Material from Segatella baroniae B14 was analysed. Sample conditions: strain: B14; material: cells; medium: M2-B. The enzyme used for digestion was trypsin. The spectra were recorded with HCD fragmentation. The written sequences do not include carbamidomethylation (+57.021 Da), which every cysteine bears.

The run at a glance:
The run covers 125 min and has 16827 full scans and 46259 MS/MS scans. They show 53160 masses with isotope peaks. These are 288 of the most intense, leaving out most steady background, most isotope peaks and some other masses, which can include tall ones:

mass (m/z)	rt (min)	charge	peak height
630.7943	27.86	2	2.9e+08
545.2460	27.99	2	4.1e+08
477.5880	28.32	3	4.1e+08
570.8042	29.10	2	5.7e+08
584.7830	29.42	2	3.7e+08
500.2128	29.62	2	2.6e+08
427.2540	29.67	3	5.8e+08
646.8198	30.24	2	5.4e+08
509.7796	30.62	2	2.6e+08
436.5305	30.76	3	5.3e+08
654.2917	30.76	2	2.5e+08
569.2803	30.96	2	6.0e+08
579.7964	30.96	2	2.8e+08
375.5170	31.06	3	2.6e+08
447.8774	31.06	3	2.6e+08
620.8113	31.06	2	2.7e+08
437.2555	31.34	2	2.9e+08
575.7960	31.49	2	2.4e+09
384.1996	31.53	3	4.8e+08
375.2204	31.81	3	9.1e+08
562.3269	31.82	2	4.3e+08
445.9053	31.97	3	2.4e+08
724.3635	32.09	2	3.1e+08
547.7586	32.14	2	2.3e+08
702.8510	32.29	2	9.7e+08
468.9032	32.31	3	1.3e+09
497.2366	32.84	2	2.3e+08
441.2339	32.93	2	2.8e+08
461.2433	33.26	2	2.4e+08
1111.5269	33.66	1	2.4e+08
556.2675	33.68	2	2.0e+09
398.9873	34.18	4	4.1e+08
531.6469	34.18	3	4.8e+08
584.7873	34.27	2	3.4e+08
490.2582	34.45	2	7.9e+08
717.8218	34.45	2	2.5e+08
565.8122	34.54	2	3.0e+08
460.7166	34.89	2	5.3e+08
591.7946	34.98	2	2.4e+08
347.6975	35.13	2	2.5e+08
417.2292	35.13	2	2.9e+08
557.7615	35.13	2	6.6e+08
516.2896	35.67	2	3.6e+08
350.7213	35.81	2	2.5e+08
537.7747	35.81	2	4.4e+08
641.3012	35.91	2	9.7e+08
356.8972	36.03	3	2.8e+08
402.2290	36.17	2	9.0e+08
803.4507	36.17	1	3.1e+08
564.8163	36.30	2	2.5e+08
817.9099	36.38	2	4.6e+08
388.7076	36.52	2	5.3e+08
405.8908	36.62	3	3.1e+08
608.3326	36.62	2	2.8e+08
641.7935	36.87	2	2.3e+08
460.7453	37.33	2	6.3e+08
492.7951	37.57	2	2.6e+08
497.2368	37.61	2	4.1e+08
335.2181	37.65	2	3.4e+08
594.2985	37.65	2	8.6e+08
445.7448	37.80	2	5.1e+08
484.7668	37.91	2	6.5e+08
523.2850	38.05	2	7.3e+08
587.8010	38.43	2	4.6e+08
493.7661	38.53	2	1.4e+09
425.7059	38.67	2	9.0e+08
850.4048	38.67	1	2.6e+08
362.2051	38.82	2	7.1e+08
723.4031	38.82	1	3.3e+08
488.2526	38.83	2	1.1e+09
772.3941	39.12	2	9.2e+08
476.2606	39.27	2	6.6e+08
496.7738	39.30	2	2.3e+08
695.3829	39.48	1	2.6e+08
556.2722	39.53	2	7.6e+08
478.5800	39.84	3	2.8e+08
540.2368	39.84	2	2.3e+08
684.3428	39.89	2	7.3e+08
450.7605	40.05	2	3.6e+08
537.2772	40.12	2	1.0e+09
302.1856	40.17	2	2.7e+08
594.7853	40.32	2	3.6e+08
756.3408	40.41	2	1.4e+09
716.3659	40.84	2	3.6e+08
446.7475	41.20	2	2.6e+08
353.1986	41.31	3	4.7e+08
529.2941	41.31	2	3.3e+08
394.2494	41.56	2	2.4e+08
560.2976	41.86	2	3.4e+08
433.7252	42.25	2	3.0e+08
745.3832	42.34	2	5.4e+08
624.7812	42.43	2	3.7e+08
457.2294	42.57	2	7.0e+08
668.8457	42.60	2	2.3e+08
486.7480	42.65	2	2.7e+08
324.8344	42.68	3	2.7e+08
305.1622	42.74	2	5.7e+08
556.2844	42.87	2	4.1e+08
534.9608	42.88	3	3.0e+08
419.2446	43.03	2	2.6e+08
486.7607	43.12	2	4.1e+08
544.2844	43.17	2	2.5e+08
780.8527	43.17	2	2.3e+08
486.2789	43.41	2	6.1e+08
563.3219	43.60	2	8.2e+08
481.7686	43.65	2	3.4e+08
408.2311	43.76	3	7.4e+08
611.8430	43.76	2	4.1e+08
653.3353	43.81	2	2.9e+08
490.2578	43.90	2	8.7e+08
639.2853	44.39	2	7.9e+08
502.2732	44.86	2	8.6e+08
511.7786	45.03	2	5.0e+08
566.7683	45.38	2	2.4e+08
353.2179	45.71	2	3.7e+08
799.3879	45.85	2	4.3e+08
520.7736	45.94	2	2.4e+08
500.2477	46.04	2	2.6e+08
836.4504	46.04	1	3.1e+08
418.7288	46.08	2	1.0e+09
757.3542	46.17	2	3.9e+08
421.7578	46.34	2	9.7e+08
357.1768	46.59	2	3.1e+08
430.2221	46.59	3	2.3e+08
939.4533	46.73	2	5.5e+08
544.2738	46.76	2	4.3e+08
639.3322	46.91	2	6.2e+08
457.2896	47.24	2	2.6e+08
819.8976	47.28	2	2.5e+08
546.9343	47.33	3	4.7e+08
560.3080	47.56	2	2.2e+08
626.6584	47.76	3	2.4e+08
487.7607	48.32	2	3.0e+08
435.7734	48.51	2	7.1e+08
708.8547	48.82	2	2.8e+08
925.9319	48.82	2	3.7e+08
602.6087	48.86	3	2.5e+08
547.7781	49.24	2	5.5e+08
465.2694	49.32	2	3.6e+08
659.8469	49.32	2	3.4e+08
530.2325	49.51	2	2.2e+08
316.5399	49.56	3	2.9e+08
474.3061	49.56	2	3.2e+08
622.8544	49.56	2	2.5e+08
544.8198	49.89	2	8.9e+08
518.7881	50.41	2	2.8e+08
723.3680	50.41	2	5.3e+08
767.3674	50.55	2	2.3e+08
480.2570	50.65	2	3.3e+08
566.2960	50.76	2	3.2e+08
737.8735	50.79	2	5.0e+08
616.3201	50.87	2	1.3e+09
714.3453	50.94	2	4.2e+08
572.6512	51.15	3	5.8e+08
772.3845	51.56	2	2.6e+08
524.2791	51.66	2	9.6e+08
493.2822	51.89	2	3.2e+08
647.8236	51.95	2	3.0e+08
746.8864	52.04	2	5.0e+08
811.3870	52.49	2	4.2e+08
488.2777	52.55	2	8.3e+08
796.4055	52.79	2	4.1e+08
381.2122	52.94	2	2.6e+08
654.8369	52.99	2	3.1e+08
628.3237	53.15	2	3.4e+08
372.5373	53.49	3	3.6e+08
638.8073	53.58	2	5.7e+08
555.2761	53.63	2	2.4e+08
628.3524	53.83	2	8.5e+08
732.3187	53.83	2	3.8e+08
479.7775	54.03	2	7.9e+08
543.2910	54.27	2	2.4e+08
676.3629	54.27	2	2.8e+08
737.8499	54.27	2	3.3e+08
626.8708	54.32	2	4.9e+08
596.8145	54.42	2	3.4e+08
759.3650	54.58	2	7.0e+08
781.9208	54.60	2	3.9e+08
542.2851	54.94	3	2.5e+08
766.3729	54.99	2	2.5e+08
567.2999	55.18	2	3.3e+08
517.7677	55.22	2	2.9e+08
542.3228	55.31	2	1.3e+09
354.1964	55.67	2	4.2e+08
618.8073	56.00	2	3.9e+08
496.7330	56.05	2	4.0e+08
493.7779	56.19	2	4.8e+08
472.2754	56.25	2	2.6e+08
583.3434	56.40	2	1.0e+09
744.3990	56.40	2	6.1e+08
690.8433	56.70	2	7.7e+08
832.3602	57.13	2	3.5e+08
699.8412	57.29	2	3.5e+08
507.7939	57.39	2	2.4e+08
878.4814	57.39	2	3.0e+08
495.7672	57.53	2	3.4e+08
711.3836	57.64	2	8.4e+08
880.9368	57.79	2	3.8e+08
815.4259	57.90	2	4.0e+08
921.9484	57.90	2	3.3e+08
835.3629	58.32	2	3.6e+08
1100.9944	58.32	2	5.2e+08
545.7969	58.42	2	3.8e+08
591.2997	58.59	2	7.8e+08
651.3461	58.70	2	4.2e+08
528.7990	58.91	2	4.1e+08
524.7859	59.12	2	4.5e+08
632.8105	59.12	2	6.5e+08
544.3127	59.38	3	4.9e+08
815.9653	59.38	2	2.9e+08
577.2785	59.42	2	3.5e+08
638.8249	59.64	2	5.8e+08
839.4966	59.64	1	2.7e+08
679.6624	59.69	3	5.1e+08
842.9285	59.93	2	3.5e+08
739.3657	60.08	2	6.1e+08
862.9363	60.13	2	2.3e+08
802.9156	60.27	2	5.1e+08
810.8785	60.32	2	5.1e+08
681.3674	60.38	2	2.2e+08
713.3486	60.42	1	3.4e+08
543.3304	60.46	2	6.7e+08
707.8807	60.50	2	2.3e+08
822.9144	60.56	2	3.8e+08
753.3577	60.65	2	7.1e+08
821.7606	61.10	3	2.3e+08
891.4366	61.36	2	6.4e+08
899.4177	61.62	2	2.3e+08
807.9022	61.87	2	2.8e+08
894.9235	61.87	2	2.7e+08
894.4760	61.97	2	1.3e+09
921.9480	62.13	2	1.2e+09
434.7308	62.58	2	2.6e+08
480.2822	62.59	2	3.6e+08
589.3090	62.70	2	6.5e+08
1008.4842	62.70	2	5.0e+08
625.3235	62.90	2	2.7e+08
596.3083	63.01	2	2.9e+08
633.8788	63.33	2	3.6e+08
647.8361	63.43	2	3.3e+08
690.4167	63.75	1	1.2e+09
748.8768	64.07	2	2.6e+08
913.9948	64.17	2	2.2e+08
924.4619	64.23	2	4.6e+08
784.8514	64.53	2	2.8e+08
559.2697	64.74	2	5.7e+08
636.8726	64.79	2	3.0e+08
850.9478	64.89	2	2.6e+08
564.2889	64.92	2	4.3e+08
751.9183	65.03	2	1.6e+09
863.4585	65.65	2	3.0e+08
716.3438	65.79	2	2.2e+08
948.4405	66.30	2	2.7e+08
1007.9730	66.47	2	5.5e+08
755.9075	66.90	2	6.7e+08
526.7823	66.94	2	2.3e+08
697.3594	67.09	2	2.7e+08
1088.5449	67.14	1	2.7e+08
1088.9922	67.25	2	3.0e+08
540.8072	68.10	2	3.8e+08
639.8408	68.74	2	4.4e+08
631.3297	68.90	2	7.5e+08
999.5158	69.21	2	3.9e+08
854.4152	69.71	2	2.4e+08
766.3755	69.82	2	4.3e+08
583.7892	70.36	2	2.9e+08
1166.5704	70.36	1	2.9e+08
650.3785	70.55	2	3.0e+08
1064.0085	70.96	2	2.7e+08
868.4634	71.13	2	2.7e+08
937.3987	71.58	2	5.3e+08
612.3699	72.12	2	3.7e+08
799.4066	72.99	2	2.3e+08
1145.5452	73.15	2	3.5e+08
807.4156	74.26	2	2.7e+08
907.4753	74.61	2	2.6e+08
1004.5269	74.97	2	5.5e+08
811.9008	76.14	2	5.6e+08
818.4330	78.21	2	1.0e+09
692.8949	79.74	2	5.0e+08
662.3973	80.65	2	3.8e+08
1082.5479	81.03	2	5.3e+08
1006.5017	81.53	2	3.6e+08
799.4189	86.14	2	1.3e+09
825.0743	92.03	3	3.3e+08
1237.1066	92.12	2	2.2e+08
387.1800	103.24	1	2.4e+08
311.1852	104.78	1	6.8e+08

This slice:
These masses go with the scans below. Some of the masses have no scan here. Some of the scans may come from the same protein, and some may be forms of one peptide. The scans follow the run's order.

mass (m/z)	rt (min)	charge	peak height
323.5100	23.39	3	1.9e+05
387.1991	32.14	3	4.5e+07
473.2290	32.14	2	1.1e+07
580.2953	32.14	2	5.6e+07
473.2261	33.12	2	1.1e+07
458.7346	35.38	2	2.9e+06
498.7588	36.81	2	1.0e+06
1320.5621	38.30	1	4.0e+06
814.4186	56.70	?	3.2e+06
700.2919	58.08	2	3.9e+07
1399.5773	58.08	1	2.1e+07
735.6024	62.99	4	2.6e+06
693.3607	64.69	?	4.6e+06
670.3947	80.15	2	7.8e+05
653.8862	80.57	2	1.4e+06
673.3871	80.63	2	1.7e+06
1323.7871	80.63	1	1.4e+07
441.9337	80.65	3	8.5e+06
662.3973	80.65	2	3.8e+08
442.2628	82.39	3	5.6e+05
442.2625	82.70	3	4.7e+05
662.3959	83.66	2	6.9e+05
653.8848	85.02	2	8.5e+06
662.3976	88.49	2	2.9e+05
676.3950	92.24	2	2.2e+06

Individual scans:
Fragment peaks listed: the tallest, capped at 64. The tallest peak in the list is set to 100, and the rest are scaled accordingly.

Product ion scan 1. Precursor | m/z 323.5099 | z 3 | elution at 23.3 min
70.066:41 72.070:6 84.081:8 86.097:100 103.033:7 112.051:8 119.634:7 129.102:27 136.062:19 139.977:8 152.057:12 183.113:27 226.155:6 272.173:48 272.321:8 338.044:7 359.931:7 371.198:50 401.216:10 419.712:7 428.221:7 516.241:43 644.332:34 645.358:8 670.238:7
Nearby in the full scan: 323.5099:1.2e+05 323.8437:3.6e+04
Leading candidate: LNPKDEPR (0.99)
Fragment ions: 70.066 P immonium | 84.081 K-NH3 immonium | 86.097 L/I immonium | 226.155 internal PK | 272.173 y2 | 371.198 y6++ | 401.216 y3 | 419.712 y7-NH3++ | 428.221 y7++ | 516.241 y4 | 644.332 y5

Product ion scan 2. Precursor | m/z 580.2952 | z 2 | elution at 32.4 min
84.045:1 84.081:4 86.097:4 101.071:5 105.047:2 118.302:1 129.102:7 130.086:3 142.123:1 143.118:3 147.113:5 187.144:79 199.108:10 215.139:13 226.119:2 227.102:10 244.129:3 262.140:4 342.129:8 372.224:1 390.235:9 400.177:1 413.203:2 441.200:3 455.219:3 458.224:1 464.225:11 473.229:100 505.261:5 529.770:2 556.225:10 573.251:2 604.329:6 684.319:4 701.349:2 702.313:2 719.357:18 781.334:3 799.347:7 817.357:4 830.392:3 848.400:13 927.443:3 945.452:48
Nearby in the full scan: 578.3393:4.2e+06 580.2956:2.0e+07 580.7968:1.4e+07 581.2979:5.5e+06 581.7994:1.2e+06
Leading candidate: TLPEDVDKDK (0.99)
Fragment ions: 84.045 E-H2O immonium | 84.081 K-NH3 immonium | 86.097 L/I immonium | 129.102 y1-H2O | 130.086 y1-NH3 | 147.113 y1 | 187.144 a2 | 199.108 internal PE-CO | 215.139 b2 | 227.102 internal PE | 244.129 y2-H2O | 262.140 y2 | 342.129 internal PED | 372.224 y3-H2O | 390.235 y3 | 441.200 internal PEDV | 458.224 internal DVDK | 464.225 y8-H2O++ | 473.229 y8++ | 505.261 y4 | 529.770 y9++ | 556.225 internal PEDVD | 604.329 y5 | 684.319 internal PEDVDK | 701.349 y6-H2O | 719.357 y6 | 830.392 y7-H2O | 848.400 y7 | 927.443 y8-H2O | 945.452 y8

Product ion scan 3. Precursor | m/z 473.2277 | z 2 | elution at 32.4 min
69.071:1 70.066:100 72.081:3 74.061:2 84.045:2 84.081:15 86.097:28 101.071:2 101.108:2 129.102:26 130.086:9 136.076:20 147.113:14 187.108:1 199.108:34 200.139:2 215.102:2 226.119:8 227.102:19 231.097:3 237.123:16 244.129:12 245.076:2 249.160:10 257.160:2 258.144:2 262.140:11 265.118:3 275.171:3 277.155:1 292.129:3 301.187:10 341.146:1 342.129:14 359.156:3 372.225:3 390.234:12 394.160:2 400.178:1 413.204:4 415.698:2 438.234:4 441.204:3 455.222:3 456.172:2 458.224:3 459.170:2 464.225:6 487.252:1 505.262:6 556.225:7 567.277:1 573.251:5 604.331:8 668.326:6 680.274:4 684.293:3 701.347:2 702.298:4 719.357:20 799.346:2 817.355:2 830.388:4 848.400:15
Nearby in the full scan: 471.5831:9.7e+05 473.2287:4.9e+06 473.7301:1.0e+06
Compared with scan 2, this peptide measures about 214.13 Da lighter. The two peak together, so the shorter may have broken off the longer in the ion source. Recurring here: scan 2's y1, y2, y3, y4, y5, y6 and y7.
Leading candidate: PEDVDKDK (0.99)
Fragment ions: 70.066 P immonium | 72.081 V immonium | 84.045 E-H2O immonium | 84.081 K-NH3 immonium | 101.108 K immonium | 129.102 y1-H2O | 130.086 y1-NH3 | 147.113 y1 | 187.108 internal DV-CO | 199.108 a2 | 215.102 internal DV | 227.102 b2 | 244.129 y2-H2O | 245.076 internal ED | 262.140 y2 | 342.129 b3 | 359.156 internal DKD | 372.225 y3-H2O | 390.234 y3 | 400.178 b7++ | 415.698 y7-H2O++ | 458.224 internal DVDK | 459.170 internal EDVD | 464.225 precursor-H2O++ | 487.252 y4-H2O | 505.262 y4 | 556.225 b5 | 604.331 y5 | 701.347 y6-H2O | 719.357 y6 | 799.346 b7 | 830.388 y7-H2O | 848.400 y7

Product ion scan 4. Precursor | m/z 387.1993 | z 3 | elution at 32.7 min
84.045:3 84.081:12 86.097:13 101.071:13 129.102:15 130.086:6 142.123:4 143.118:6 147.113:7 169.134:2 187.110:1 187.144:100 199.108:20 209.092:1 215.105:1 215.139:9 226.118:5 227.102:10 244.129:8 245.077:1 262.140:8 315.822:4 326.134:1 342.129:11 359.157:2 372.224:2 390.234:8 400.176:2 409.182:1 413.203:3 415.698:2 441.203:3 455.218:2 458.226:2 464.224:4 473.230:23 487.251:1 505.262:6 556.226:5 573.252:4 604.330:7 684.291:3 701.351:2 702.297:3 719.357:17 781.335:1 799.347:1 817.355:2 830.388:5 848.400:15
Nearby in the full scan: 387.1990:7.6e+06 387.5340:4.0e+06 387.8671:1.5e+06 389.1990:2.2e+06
Same neutral mass as scan 2, in a different charge state and at about the same time. Recurring here: scan 2's y1, y2, y3, y4, y5, y6, y7 and y8++.
Leading candidate: TLPEDVDKDK (0.99)
Fragment ions: 84.045 E-H2O immonium | 84.081 K-NH3 immonium | 86.097 L/I immonium | 129.102 y1-H2O | 130.086 y1-NH3 | 147.113 y1 | 187.110 y3-NH3++ | 187.144 a2 | 199.108 internal PE-CO | 209.092 internal PE-H2O | 215.105 internal DV | 215.139 b2 | 227.102 internal PE | 244.129 y2-H2O | 245.077 internal ED | 262.140 y2 | 315.822 y8+++ | 342.129 internal PED | 359.157 internal DKD | 372.224 y3-H2O | 390.234 y3 | 415.698 y7-H2O++ | 458.226 internal DVDK | 464.224 y8-H2O++ | 473.230 y8++ | 487.251 y4-H2O | 505.262 y4 | 556.226 internal PEDVD | 604.330 y5 | 701.351 y6-H2O | 719.357 y6 | 830.388 y7-H2O | 848.400 y7

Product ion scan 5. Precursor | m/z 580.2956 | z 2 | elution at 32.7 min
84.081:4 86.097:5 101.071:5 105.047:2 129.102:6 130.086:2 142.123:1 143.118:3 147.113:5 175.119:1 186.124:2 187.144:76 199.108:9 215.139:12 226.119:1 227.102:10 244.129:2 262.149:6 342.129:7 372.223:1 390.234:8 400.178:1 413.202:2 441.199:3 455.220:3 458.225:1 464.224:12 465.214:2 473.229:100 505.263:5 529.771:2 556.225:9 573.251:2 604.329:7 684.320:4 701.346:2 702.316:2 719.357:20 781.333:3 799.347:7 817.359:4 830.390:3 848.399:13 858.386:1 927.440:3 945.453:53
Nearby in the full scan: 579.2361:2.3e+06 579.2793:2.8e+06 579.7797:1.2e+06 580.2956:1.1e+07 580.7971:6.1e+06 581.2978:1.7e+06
The same neutral mass as scan 4, at another charge and at about the same time. Shared peaks include scan 4's b2, y1, y3, y4, y5, y6, y7 and y8++.
Leading candidate: TLPEDVDKDK (0.99)
Fragment ions: 84.081 K-NH3 immonium | 86.097 L/I immonium | 129.102 y1-H2O | 130.086 y1-NH3 | 147.113 y1 | 187.144 a2 | 199.108 internal PE-CO | 215.139 b2 | 227.102 internal PE | 244.129 y2-H2O | 342.129 internal PED | 372.223 y3-H2O | 390.234 y3 | 441.199 internal PEDV | 458.225 internal DVDK | 464.224 y8-H2O++ | 473.229 y8++ | 505.263 y4 | 529.771 y9++ | 556.225 internal PEDVD | 604.329 y5 | 684.320 internal PEDVDK | 701.346 y6-H2O | 719.357 y6 | 830.390 y7-H2O | 848.399 y7 | 927.440 y8-H2O | 945.453 y8

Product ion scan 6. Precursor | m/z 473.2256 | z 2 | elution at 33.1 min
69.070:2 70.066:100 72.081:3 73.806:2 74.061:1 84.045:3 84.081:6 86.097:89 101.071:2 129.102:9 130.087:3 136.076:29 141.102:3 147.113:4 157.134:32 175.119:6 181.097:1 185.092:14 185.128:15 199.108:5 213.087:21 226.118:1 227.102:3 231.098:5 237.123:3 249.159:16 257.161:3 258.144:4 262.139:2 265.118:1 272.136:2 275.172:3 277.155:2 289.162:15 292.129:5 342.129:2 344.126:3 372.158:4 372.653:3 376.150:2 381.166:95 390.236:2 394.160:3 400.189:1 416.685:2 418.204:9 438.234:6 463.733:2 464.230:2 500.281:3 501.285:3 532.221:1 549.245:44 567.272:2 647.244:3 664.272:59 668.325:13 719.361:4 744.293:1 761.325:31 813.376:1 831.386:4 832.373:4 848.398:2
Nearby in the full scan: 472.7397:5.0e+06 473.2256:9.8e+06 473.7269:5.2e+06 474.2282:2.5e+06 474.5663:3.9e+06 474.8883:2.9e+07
The same precursor as scan 3. Shared peaks include scan 3's b2, b3, y1, y2, y3, y6 and y7.
Leading candidate: PEDVDKDK (0.70)
Fragment ions: 70.066 P immonium | 72.081 V immonium | 84.045 E-H2O immonium | 84.081 K-NH3 immonium | 129.102 y1-H2O | 130.087 y1-NH3 | 147.113 y1 | 199.108 a2 | 227.102 b2 | 262.139 y2 | 342.129 b3 | 390.236 y3 | 719.361 y6 | 848.398 y7

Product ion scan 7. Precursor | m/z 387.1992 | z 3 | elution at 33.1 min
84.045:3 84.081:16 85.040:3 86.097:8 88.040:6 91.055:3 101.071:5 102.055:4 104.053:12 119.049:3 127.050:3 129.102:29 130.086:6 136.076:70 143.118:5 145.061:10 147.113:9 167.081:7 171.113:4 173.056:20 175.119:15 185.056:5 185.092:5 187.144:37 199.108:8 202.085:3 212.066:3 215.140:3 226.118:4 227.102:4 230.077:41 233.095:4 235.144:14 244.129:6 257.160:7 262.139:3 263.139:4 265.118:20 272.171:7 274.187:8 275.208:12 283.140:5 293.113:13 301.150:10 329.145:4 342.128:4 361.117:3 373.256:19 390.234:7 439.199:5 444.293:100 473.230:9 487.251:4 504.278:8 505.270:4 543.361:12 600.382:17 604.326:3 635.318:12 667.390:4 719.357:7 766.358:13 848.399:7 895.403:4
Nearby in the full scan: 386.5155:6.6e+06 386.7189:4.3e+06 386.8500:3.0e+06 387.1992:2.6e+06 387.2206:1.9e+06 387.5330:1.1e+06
The same neutral mass as scan 2, in a different charge state. Recurring here: scan 2's b2, y1, y2, y3, y5, y6, y7 and y8++.
Leading candidate: TLPEDVDKDK (0.99)
Fragment ions: 84.045 E-H2O immonium | 84.081 K-NH3 immonium | 86.097 L/I immonium | 88.040 D immonium | 102.055 E immonium | 129.102 y1-H2O | 130.086 y1-NH3 | 147.113 y1 | 187.144 a2 | 215.140 b2 | 244.129 y2-H2O | 262.139 y2 | 390.234 y3 | 473.230 y8++ | 487.251 y4-H2O | 604.326 y5 | 719.357 y6 | 848.399 y7

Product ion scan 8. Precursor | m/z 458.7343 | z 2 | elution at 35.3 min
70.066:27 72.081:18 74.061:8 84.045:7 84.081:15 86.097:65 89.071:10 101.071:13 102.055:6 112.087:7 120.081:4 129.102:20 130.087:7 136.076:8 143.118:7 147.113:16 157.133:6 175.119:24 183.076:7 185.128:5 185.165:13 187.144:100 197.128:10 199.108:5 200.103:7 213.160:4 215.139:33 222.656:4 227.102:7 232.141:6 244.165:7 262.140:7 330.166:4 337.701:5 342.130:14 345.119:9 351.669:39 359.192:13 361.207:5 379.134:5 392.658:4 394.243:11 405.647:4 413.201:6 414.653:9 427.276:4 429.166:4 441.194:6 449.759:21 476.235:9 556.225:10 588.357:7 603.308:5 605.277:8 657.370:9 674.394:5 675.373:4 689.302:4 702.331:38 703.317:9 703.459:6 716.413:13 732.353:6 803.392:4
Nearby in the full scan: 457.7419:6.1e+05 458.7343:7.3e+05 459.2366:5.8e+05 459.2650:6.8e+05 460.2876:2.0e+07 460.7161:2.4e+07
Compared with scan 7, the neutral mass is about 243.12 Da lighter. Shared peaks include that scan's b2, y1 and y2. Shifted by that mass, divided by the ion's charge: scan 7's y5 to 361.207 (y3 here), y6 to 476.235 (y4 here), y7 to 605.277 (y5 here), y8++ to 351.669 (y6++ here).
Leading candidate: TLPEDVDK (0.99)
Fragment ions: 70.066 P immonium | 72.081 V immonium | 74.061 a1 | 84.045 E-H2O immonium | 84.081 K-NH3 immonium | 86.097 L/I immonium | 102.055 E immonium | 129.102 y1-H2O | 130.087 y1-NH3 | 147.113 y1 | 187.144 a2 | 197.128 b2-H2O | 199.108 internal PE-CO | 215.139 b2 | 227.102 internal PE | 262.140 y2 | 342.130 internal PED | 351.669 y6++ | 361.207 y3 | 441.194 internal PEDV | 476.235 y4 | 556.225 internal PEDVD | 605.277 y5 | 702.331 y6

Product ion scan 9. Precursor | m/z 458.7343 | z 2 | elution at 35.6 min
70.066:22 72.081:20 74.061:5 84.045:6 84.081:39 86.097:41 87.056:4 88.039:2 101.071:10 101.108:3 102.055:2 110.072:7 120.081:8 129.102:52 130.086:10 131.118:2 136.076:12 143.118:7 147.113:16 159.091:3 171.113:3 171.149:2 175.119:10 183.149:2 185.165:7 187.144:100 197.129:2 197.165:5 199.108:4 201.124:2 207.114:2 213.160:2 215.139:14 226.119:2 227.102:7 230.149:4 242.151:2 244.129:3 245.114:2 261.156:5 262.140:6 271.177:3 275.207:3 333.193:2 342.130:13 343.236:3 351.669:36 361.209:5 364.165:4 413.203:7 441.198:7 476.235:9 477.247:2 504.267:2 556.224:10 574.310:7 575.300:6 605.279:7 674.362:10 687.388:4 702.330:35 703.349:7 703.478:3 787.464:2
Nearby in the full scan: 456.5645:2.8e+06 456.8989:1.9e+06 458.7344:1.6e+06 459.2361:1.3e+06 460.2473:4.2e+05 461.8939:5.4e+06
Same precursor as scan 8 and at about the same time. Shared peaks include scan 8's b2, y1, y2, y3, y4, y5, y6 and y6++.
Leading candidate: TLPEDVDK (0.99)
Fragment ions: 70.066 P immonium | 72.081 V immonium | 74.061 a1 | 84.045 E-H2O immonium | 84.081 K-NH3 immonium | 86.097 L/I immonium | 88.039 D immonium | 101.108 K immonium | 102.055 E immonium | 129.102 y1-H2O | 130.086 y1-NH3 | 147.113 y1 | 187.144 a2 | 197.129 b2-H2O | 199.108 internal PE-CO | 215.139 b2 | 227.102 internal PE | 244.129 y2-H2O | 245.114 y2-NH3 | 262.140 y2 | 342.130 internal PED | 351.669 y6++ | 361.209 y3 | 441.198 internal PEDV | 476.235 y4 | 556.224 internal PEDVD | 605.279 y5 | 702.330 y6

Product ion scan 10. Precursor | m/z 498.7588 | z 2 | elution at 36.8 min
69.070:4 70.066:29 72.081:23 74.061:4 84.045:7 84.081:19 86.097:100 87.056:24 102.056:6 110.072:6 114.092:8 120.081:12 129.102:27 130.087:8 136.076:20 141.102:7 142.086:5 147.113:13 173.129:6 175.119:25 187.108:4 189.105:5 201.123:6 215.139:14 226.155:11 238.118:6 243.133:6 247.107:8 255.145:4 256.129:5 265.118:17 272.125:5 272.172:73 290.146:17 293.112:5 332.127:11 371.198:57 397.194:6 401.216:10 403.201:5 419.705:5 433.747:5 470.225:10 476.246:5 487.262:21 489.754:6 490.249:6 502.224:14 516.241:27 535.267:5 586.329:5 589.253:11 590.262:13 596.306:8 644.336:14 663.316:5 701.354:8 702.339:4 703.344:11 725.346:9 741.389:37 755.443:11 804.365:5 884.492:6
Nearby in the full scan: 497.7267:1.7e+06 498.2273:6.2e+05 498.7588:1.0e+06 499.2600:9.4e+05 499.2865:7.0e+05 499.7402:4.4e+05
Against scan 1, the neutral mass is about 28.00 Da heavier. Shared peaks include that scan's y2, y3, y4, y5 and y6++.
Leading candidate: (+27.99)-LNPKDEPR (0.85)
Fragment ions: 70.066 P immonium | 84.045 E-H2O immonium | 84.081 K-NH3 immonium | 86.097 L/I immonium | 87.056 N immonium | 102.056 E immonium | 114.092 a1 | 142.086 b1 | 175.119 y1 | 226.155 internal PK | 238.118 b2-H2O | 255.145 y2-NH3 | 256.129 b2 | 272.172 y2 | 290.146 b5-NH3++ | 371.198 y6++ | 401.216 y3 | 419.705 y7-NH3++ | 470.225 internal PKDE | 489.754 precursor-H2O++ | 490.249 precursor-NH3++ | 516.241 y4 | 596.306 b5 | 644.336 y5 | 725.346 b6 | 741.389 y6

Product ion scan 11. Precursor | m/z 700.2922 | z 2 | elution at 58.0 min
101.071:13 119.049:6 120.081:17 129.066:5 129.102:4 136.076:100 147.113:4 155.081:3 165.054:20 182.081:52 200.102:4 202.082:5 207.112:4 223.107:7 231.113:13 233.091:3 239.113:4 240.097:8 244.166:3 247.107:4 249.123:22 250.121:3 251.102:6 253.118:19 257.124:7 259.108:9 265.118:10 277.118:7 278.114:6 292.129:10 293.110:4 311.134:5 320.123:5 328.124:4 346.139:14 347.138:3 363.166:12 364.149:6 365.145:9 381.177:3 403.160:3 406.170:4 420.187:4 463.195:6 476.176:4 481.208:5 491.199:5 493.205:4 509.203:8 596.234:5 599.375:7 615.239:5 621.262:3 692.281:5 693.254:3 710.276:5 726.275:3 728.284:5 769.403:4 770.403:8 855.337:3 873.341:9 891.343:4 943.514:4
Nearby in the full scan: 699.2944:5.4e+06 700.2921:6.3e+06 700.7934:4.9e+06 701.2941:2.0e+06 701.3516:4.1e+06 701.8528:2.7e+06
Leading candidate: EFSYSNYQQAY (0.99)
Fragment ions: 101.071 Q immonium | 120.081 F immonium | 136.076 Y immonium | 182.081 y1 | 200.102 internal QA | 202.082 internal SN | 223.107 internal SY-CO | 233.091 internal SY-H2O | 249.123 a2 | 251.102 internal SY | 253.118 y2 | 257.124 internal QQ | 259.108 b2-H2O | 277.118 b2 | 278.114 internal NY | 292.129 internal YQ | 346.139 b3-H2O | 363.166 y3-H2O | 364.149 b3 | 365.145 internal YSN | 381.177 y3 | 406.170 internal NYQ | 420.187 internal YQQ | 493.205 internal SNYQ | 509.203 b4-H2O | 596.234 b5-H2O | 710.276 b6-H2O | 728.284 b6 | 873.341 b7-H2O | 891.343 b7

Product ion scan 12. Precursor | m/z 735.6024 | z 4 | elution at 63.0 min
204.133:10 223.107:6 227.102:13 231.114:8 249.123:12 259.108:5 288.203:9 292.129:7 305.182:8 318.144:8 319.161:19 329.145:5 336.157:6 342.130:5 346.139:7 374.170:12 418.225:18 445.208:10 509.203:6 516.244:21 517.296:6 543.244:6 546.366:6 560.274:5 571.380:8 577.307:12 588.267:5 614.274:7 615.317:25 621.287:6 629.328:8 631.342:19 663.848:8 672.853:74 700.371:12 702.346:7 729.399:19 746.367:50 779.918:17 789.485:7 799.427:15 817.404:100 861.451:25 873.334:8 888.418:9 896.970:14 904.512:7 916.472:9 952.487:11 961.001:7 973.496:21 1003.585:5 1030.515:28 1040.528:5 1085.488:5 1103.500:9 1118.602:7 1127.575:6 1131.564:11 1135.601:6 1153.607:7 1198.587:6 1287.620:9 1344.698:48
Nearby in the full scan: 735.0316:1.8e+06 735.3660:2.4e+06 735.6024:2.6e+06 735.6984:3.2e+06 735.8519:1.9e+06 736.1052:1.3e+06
Leading candidate: EFSYSNYQQAYTLPEDVDKDKISAK (0.99)
Fragment ions: 249.123 a2 | 259.108 b2-H2O | 305.182 y3 | 336.157 a3 | 342.130 internal PED | 346.139 b3-H2O | 509.203 b4-H2O | 546.366 y5 | 615.317 y11-H2O++ | 663.848 y12-H2O++ | 672.853 y12++ | 729.399 y13++ | 779.918 y14++ | 789.485 y7 | 861.451 y15++ | 873.334 b7-H2O | 896.970 y16++ | 904.512 y8 | 952.487 y17-NH3++ | 961.001 y17++ | 1003.585 y9 | 1118.602 y10 | 1198.587 y21-NH3++ | 1344.698 y12
Probable second peptide in the scan: LAPEFAAVSGETGGVANNVVDGK, 3+, precursor 734.70. Ions: 204.133 y2 | 319.161 y3 | 517.296 y5 | 629.328 b6 | 631.342 y6 | 1287.620 b14

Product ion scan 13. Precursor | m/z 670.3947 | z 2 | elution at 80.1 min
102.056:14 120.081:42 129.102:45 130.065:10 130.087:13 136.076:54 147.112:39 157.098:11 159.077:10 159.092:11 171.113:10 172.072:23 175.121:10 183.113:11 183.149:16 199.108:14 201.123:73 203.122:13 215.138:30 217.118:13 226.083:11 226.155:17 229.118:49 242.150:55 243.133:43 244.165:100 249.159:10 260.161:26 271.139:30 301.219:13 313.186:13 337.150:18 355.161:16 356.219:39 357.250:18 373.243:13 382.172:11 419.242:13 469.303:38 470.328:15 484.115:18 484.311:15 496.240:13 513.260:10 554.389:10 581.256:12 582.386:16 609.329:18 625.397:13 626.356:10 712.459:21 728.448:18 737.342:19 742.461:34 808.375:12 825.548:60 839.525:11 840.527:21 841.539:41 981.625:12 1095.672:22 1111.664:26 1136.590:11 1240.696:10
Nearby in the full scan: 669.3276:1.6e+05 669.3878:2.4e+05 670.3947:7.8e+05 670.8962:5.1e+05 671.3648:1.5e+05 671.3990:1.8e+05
Leading candidate: unknown

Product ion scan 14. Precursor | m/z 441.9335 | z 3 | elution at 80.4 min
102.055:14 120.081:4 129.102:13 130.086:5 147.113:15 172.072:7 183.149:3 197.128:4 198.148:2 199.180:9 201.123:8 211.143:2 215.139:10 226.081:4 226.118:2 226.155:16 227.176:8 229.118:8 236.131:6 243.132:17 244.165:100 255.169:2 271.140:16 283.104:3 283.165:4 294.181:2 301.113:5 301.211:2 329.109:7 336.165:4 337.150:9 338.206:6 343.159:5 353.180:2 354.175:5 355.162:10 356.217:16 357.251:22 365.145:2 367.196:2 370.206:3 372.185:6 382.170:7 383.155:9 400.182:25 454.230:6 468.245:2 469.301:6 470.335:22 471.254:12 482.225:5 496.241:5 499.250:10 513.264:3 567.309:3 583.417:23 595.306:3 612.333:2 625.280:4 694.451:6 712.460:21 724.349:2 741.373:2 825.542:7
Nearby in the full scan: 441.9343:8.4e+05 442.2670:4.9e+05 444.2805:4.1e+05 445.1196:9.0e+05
Leading candidate: VENGVLEILLPK (0.99)
Fragment ions: 102.055 E immonium | 129.102 y1-H2O | 130.086 y1-NH3 | 147.113 y1 | 172.072 internal NG | 183.149 internal LP-CO | 199.180 internal IL-CO | 201.123 a2 | 211.143 internal LP | 215.139 internal LE-CO | 226.155 y2-H2O | 227.176 internal IL | 229.118 b2 | 243.132 internal LE | 244.165 y2 | 271.140 internal NGV | 283.104 internal ENG-H2O | 301.113 internal ENG | 338.206 internal LEI-H2O | 343.159 b3 | 356.217 internal LEI | 357.251 y3 | 372.185 a4 | 382.170 b4-H2O | 383.155 b4-NH3 | 400.182 b4 | 469.301 internal LEIL | 470.335 y4 | 471.254 a5 | 482.225 b5-NH3 | 499.250 b5 | 583.417 y5 | 595.306 b6-NH3 | 612.333 b6 | 694.451 y6-H2O | 712.460 y6 | 724.349 b7-NH3 | 741.373 b7 | 825.542 y7

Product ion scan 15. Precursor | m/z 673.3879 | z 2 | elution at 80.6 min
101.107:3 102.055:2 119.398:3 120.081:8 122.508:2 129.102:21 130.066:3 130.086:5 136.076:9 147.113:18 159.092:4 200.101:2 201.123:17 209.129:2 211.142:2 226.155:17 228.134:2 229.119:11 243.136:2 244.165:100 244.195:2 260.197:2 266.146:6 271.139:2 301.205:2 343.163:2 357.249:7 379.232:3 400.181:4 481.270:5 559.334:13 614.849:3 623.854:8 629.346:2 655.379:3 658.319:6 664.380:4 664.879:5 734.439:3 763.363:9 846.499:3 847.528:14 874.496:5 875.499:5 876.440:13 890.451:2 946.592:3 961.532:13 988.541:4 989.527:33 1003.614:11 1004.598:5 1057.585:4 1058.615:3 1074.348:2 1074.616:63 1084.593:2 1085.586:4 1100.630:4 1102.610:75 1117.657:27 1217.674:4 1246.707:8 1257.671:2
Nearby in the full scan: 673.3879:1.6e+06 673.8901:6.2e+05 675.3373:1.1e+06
Relative to scan 14, the neutral mass is about 21.98 Da heavier. The peaks in common include that scan's b2, b3, b4, y1, y2 and y3. Shifted by that mass: that scan's b7 to 763.363, y6 to 734.439, y7 to 847.528.
Leading candidate: VENGVLEILLPK, carrying a sodium ion in place of a proton (+21.982 Da) at an undetermined site (0.90)
Fragment ions: 101.107 K immonium | 102.055 E immonium | 129.102 y1-H2O | 130.086 y1-NH3 | 147.113 y1 | 201.123 a2 | 211.142 internal LP | 226.155 y2-H2O | 229.119 b2 | 244.165 y2 | 271.139 internal NGV | 343.163 b3 | 357.249 y3 | 400.181 b4 | 559.334 y10++ | 614.849 y11-H2O++ | 623.854 y11++ | 664.380 precursor-H2O++ | 664.879 precursor-NH3++ | 734.439 y6 | 763.363 b7 | 847.528 y7 | 876.440 b8 | 946.592 y8 | 961.532 a9 | 989.527 b9 | 1003.614 y9 | 1074.616 a10 | 1084.593 b10-H2O | 1085.586 b10-NH3 | 1100.630 y10-NH3 | 1102.610 b10 | 1117.657 y10 | 1246.707 y11

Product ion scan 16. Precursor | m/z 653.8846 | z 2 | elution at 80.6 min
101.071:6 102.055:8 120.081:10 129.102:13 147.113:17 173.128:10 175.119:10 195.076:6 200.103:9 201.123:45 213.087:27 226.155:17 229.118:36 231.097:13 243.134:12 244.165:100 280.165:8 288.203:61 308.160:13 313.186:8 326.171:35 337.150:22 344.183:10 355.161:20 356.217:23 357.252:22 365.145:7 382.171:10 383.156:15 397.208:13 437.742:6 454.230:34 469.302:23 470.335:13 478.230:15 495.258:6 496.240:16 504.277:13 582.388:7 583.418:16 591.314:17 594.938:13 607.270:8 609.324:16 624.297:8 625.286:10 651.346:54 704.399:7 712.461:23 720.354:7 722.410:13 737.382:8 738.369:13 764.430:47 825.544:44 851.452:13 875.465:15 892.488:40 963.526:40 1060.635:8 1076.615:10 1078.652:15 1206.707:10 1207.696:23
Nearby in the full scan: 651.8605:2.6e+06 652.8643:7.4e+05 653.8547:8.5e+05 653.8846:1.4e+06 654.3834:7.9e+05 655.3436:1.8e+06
Relative to scan 14, this peptide measures about 17.02 Da lighter. The peaks in common include that scan's b2, y1, y2, y3, y4, y5, y6 and y7. Moved by the same mass: that scan's b4 to 383.156.
Leading candidate: VEN(-17.03)GVLEILLPK (0.75)
Fragment ions: 102.055 E immonium | 129.102 y1-H2O | 147.113 y1 | 201.123 a2 | 226.155 y2-H2O | 229.118 b2 | 244.165 y2 | 355.161 a4 | 356.217 internal LEI | 357.252 y3 | 365.145 b4-H2O | 383.156 b4 | 469.302 internal LEIL | 470.335 y4 | 583.418 y5 | 712.461 y6 | 825.544 y7 | 1060.635 y10-H2O | 1078.652 y10 | 1207.696 y11

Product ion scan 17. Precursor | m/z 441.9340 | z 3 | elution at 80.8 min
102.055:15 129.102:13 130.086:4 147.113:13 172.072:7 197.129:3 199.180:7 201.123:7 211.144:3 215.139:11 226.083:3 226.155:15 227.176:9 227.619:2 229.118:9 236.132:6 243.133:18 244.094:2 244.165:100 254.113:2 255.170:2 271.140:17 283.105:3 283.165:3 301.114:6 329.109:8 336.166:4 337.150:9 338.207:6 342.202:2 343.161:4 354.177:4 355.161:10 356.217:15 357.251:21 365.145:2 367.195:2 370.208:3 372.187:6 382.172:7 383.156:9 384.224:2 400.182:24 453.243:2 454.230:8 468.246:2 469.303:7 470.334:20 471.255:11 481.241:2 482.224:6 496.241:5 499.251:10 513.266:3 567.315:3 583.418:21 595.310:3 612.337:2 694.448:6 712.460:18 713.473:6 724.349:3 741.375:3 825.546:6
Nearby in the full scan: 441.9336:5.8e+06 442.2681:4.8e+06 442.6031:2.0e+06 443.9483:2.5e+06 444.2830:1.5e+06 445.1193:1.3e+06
Same precursor as scan 14 and at about the same time. Recurring here: scan 14's b7, y1, y2, y3, y4, y5, y6 and y7.
Leading candidate: VENGVLEILLPK (0.99)
Fragment ions: 102.055 E immonium | 129.102 y1-H2O | 130.086 y1-NH3 | 147.113 y1 | 172.072 internal NG | 199.180 internal IL-CO | 201.123 a2 | 211.144 internal LP | 215.139 internal LE-CO | 226.083 internal EN-H2O | 226.155 y2-H2O | 227.176 internal IL | 229.118 b2 | 243.133 internal LE | 244.094 internal EN | 244.165 y2 | 271.140 internal NGV | 283.105 internal ENG-H2O | 301.114 internal ENG | 338.207 internal LEI-H2O | 342.202 internal VLE | 343.161 b3 | 356.217 internal LEI | 357.251 y3 | 372.187 a4 | 382.172 b4-H2O | 383.156 b4-NH3 | 384.224 internal NGVL | 400.182 b4 | 469.303 internal LEIL | 470.334 y4 | 471.255 a5 | 481.241 b5-H2O | 482.224 b5-NH3 | 499.251 b5 | 583.418 y5 | 595.310 b6-NH3 | 612.337 b6 | 694.448 y6-H2O | 712.460 y6 | 724.349 b7-NH3 | 741.375 b7 | 825.546 y7

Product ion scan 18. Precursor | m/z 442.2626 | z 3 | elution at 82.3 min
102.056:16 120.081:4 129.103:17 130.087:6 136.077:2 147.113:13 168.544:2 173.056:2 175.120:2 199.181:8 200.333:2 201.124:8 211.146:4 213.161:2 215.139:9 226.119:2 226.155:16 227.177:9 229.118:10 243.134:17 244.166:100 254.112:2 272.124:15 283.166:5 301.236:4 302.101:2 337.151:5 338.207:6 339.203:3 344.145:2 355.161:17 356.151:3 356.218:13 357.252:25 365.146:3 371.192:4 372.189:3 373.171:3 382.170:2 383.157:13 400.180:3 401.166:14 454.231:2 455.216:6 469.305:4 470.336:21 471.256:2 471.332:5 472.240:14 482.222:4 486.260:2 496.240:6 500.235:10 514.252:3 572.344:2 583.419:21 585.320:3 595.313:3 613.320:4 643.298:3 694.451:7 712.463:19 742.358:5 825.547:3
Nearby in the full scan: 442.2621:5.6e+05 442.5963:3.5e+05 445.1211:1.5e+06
Relative to scan 17, this peptide measures about 0.99 Da heavier. Shared peaks include scan 17's b2, y1, y2, y3, y4, y5, y6 and y7. Shifted by that mass: scan 17's b3 to 344.145, b4 to 401.166, b5 to 500.235, b6 to 613.320, b7 to 742.358.
Leading candidate: VEN(+0.98)GVLEILLPK (0.98)
Fragment ions: 102.056 E immonium | 129.103 y1-H2O | 130.087 y1-NH3 | 147.113 y1 | 173.056 internal N(+0.98)G | 199.181 internal IL-CO | 201.124 a2 | 211.146 internal LP | 213.161 internal VL | 215.139 internal LE-CO | 226.155 y2-H2O | 227.177 internal IL | 229.118 b2 | 243.134 internal LE | 244.166 y2 | 272.124 internal N(+0.98)GV | 302.101 internal EN(+0.98)G | 338.207 internal LEI-H2O | 344.145 b3 | 356.218 internal LEI | 357.252 y3 | 373.171 a4 | 383.157 b4-H2O | 401.166 b4 | 469.305 internal LEIL | 470.336 y4 | 472.240 a5 | 482.222 b5-H2O | 500.235 b5 | 583.419 y5 | 595.313 b6-H2O | 613.320 b6 | 694.451 y6-H2O | 712.463 y6 | 742.358 b7 | 825.547 y7

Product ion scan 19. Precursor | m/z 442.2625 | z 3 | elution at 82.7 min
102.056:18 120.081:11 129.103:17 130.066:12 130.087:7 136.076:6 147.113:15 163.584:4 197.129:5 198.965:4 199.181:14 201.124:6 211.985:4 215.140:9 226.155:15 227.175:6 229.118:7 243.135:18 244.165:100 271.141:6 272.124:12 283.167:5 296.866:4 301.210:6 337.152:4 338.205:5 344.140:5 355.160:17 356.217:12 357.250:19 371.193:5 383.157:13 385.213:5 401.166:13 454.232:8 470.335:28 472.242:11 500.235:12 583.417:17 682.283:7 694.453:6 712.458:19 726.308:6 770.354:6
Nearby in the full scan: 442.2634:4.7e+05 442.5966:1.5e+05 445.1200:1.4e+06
Same precursor as scan 18 and at about the same time. Recurring here: scan 18's b4, b5, y1, y2, y3, y4, y5 and y6.
Leading candidate: VEN(+0.98)GVLEILLPK (0.98)
Fragment ions: 102.056 E immonium | 129.103 y1-H2O | 130.087 y1-NH3 | 147.113 y1 | 199.181 internal IL-CO | 201.124 a2 | 215.140 internal LE-CO | 226.155 y2-H2O | 227.175 internal IL | 229.118 b2 | 243.135 internal LE | 244.165 y2 | 272.124 internal N(+0.98)GV | 338.205 internal LEI-H2O | 344.140 b3 | 356.217 internal LEI | 357.250 y3 | 383.157 b4-H2O | 401.166 b4 | 470.335 y4 | 472.242 a5 | 500.235 b5 | 583.417 y5 | 694.453 y6-H2O | 712.458 y6

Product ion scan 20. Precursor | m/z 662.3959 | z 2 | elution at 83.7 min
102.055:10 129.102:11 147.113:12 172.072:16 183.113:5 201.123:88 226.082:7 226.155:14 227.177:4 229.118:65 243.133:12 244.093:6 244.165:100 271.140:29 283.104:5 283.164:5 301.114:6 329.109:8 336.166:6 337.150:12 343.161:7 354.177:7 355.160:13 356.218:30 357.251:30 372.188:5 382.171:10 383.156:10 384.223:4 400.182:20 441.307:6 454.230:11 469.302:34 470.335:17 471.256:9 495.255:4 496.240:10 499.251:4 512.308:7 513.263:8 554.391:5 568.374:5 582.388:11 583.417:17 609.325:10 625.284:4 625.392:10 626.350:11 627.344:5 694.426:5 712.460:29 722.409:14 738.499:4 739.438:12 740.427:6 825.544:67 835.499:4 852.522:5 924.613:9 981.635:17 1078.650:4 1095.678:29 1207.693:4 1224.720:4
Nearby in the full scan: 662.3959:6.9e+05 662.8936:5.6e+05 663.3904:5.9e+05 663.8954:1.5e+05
Same neutral mass as scan 14, in a different charge state, but 3 min later. The peaks in common include scan 14's b5, y1, y2, y3, y4, y5, y6 and y7.
Leading candidate: VENGVLEILLPK (0.99)
Fragment ions: 102.055 E immonium | 129.102 y1-H2O | 147.113 y1 | 172.072 internal NG | 201.123 a2 | 226.082 internal EN-H2O | 226.155 y2-H2O | 227.177 internal IL | 229.118 b2 | 243.133 internal LE | 244.093 internal EN | 244.165 y2 | 271.140 internal NGV | 283.104 internal ENG-H2O | 301.114 internal ENG | 343.161 b3 | 356.218 internal LEI | 357.251 y3 | 372.188 a4 | 382.171 b4-H2O | 383.156 b4-NH3 | 384.223 internal NGVL | 400.182 b4 | 469.302 internal LEIL | 470.335 y4 | 471.256 a5 | 499.251 b5 | 583.417 y5 | 712.460 y6 | 825.544 y7 | 924.613 y8 | 981.635 y9 | 1078.650 y10-NH3 | 1095.678 y10 | 1207.693 y11-NH3 | 1224.720 y11

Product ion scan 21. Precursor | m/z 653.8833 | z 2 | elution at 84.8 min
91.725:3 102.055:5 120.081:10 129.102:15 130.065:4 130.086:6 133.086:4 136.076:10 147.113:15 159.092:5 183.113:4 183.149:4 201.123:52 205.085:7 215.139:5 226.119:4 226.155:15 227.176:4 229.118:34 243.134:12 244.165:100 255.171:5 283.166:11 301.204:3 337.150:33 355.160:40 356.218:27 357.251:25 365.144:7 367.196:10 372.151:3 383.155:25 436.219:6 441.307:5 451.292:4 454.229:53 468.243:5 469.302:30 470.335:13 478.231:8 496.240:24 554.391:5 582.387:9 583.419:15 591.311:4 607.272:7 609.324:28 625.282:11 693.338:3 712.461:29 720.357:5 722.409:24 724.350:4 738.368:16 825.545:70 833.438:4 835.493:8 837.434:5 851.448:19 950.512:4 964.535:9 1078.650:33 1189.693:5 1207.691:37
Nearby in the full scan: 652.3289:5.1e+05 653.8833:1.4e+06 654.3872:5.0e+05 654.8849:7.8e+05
Against scan 20, the neutral mass is about 17.03 Da lighter. Recurring here: scan 20's b2, y1, y2, y3, y4, y5, y6 and y7. Moved by the same mass: that scan's b4 to 383.155, y10 to 1078.650, y11 to 1207.691.
Leading candidate: VEN(-17.03)GVLEILLPK (0.75)
Fragment ions: 102.055 E immonium | 129.102 y1-H2O | 130.086 y1-NH3 | 147.113 y1 | 201.123 a2 | 215.139 internal LE-CO | 226.155 y2-H2O | 227.176 internal IL | 229.118 b2 | 243.134 internal LE | 244.165 y2 | 355.160 a4 | 356.218 internal LEI | 357.251 y3 | 365.144 b4-H2O | 367.196 internal N(-17.03)GVL | 383.155 b4 | 469.302 internal LEIL | 470.335 y4 | 583.419 y5 | 712.461 y6 | 724.350 b7 | 825.545 y7 | 837.434 b8 | 950.512 b9 | 1078.650 y10 | 1207.691 y11

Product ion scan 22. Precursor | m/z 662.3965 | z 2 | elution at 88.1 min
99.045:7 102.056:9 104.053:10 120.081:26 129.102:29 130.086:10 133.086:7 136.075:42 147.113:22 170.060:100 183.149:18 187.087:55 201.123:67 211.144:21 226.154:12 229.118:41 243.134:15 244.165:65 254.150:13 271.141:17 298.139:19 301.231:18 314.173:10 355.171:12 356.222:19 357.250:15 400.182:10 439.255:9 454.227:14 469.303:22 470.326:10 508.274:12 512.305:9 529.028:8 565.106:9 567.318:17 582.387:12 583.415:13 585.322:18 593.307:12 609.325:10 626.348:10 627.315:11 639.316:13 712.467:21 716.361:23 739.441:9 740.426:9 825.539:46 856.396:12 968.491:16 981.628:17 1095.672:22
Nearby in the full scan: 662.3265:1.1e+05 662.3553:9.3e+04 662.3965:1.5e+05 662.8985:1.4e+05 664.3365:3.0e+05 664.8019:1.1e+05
Same neutral mass as scan 14, at another charge, but 8 min later. Recurring here: scan 14's b4, y1, y2, y3, y4, y5, y6 and y7.
Leading candidate: VENGVLEILLPK (0.99)
Fragment ions: 102.056 E immonium | 129.102 y1-H2O | 130.086 y1-NH3 | 147.113 y1 | 201.123 a2 | 226.154 y2-H2O | 229.118 b2 | 244.165 y2 | 271.141 internal NGV | 357.250 y3 | 400.182 b4 | 469.303 internal LEIL | 470.326 y4 | 583.415 y5 | 712.467 y6 | 825.539 y7 | 981.628 y9 | 1095.672 y10

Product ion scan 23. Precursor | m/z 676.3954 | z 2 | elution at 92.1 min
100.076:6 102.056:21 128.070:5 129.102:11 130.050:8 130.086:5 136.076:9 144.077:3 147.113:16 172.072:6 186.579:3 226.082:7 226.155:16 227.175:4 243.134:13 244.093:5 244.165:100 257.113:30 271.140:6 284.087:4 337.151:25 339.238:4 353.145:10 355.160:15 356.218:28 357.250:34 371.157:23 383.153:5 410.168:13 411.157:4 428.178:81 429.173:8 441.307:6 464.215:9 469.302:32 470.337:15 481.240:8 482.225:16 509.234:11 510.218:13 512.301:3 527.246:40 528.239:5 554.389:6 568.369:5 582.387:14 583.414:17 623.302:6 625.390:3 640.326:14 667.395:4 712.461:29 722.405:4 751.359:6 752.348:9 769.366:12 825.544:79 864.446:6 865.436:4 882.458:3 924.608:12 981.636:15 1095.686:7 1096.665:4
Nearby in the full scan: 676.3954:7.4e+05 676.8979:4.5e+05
Compared with scan 17, this peptide measures about 28.00 Da heavier. The peaks in common include scan 17's y1, y2, y3, y4, y5, y6 and y7. Shifted by that mass: that scan's b2 to 257.113, b3 to 371.157, b4 to 428.178, b5 to 527.246, b6 to 640.326.
Leading candidate: (+27.99)-VENGVLEILLPK (0.80)
Fragment ions: 100.076 a1 | 102.056 E immonium | 128.070 b1 | 129.102 y1-H2O | 130.086 y1-NH3 | 144.077 internal NG-CO | 147.113 y1 | 172.072 internal NG | 226.082 internal EN-H2O | 226.155 y2-H2O | 227.175 internal IL | 243.134 internal LE | 244.093 internal EN | 244.165 y2 | 257.113 b2 | 271.140 internal NGV | 339.238 y3-H2O | 353.145 b3-H2O | 356.218 internal LEI | 357.250 y3 | 371.157 b3 | 410.168 b4-H2O | 428.178 b4 | 469.302 internal LEIL | 470.337 y4 | 509.234 b5-H2O | 510.218 b5-NH3 | 527.246 b5 | 583.414 y5 | 623.302 b6-NH3 | 640.326 b6 | 667.395 precursor-H2O++ | 712.461 y6 | 751.359 b7-H2O | 752.348 b7-NH3 | 769.366 b7 | 825.544 y7 | 864.446 b8-H2O | 865.436 b8-NH3 | 882.458 b8 | 924.608 y8 | 981.636 y9 | 1095.686 y10

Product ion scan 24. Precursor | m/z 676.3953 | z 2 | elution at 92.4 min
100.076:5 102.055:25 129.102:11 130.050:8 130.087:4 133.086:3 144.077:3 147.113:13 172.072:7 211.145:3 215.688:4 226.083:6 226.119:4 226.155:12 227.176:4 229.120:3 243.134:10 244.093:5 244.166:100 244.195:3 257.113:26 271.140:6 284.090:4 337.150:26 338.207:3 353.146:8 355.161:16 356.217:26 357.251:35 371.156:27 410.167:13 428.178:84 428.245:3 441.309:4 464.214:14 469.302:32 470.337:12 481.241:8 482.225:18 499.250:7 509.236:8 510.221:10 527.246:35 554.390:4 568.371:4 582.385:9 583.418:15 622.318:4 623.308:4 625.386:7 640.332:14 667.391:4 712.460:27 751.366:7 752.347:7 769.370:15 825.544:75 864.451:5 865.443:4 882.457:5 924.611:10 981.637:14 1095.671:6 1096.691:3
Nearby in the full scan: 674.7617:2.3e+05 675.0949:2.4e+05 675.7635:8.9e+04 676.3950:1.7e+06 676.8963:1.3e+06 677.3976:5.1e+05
Compared with scan 17, the neutral mass is about 28.00 Da heavier. The peaks in common include scan 17's y1, y2, y3, y4, y5, y6 and y7. Moved by the same mass: scan 17's b2 to 257.113, b3 to 371.156, b4 to 428.178, b5 to 527.246, b6 to 640.332.
Leading candidate: (+27.99)-VENGVLEILLPK (0.80)
Fragment ions: 100.076 a1 | 102.055 E immonium | 129.102 y1-H2O | 130.087 y1-NH3 | 144.077 internal NG-CO | 147.113 y1 | 172.072 internal NG | 211.145 internal LP | 226.083 internal EN-H2O | 226.155 y2-H2O | 227.176 internal IL | 229.120 a2 | 243.134 internal LE | 244.093 internal EN | 244.166 y2 | 257.113 b2 | 271.140 internal NGV | 338.207 internal LEI-H2O | 353.146 b3-H2O | 356.217 internal LEI | 357.251 y3 | 371.156 b3 | 410.167 b4-H2O | 428.178 b4 | 469.302 internal LEIL | 470.337 y4 | 499.250 a5 | 509.236 b5-H2O | 510.221 b5-NH3 | 527.246 b5 | 583.418 y5 | 622.318 b6-H2O | 623.308 b6-NH3 | 640.332 b6 | 667.391 precursor-H2O++ | 712.460 y6 | 751.366 b7-H2O | 752.347 b7-NH3 | 769.370 b7 | 825.544 y7 | 864.451 b8-H2O | 882.457 b8 | 924.611 y8 | 981.637 y9 | 1095.671 y10

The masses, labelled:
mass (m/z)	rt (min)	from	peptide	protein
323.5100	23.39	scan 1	LNPKDEPR	hsp20
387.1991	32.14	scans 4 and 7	TLPEDVDKDK	hsp20
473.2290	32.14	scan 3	PEDVDKDK	hsp20
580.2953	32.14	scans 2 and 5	TLPEDVDKDK	hsp20
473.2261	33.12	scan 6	PEDVDKDK (uncertain)	hsp20, if the peptide is right
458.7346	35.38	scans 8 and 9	TLPEDVDK	hsp20
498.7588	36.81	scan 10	(+27.99)-LNPKDEPR	hsp20
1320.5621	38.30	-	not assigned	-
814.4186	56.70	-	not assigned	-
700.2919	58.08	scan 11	EFSYSNYQQAY	hsp20
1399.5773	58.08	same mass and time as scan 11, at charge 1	EFSYSNYQQAY	hsp20
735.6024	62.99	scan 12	EFSYSNYQQAYTLPEDVDKDKISAK	hsp20
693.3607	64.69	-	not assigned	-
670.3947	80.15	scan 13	not assigned	-
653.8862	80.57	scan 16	VEN(-17.03)GVLEILLPK (uncertain)	hsp20, if the peptide is right
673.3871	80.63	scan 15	VENGVLEILLPK, carrying a sodium ion in place of a proton (+21.982 Da) at an undetermined site	hsp20
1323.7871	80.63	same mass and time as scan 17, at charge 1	VENGVLEILLPK	hsp20
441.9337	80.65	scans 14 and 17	VENGVLEILLPK	hsp20
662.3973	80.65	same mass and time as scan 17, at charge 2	VENGVLEILLPK	hsp20
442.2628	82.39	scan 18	VEN(+0.98)GVLEILLPK	hsp20
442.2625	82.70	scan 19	VEN(+0.98)GVLEILLPK	hsp20
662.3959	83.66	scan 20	VENGVLEILLPK	hsp20
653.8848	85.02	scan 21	VEN(-17.03)GVLEILLPK (uncertain)	hsp20, if the peptide is right
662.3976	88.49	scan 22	VENGVLEILLPK	hsp20
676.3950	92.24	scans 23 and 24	(+27.99)-VENGVLEILLPK (uncertain)	hsp20, if the peptide is right

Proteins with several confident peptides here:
- Scans 1, 2, 3, 4, 5, 7, 8, 9, 10, 11, 12, 14, 15, 17, 18, 19, 20 and 22: 7 peptides of Small heat shock protein (hsp20, D8DTJ5, Segatella baroniae). These scans cover residues 93-137 of its 145 residues. Scans 6, 16, 21, 23 and 24 may belong here too.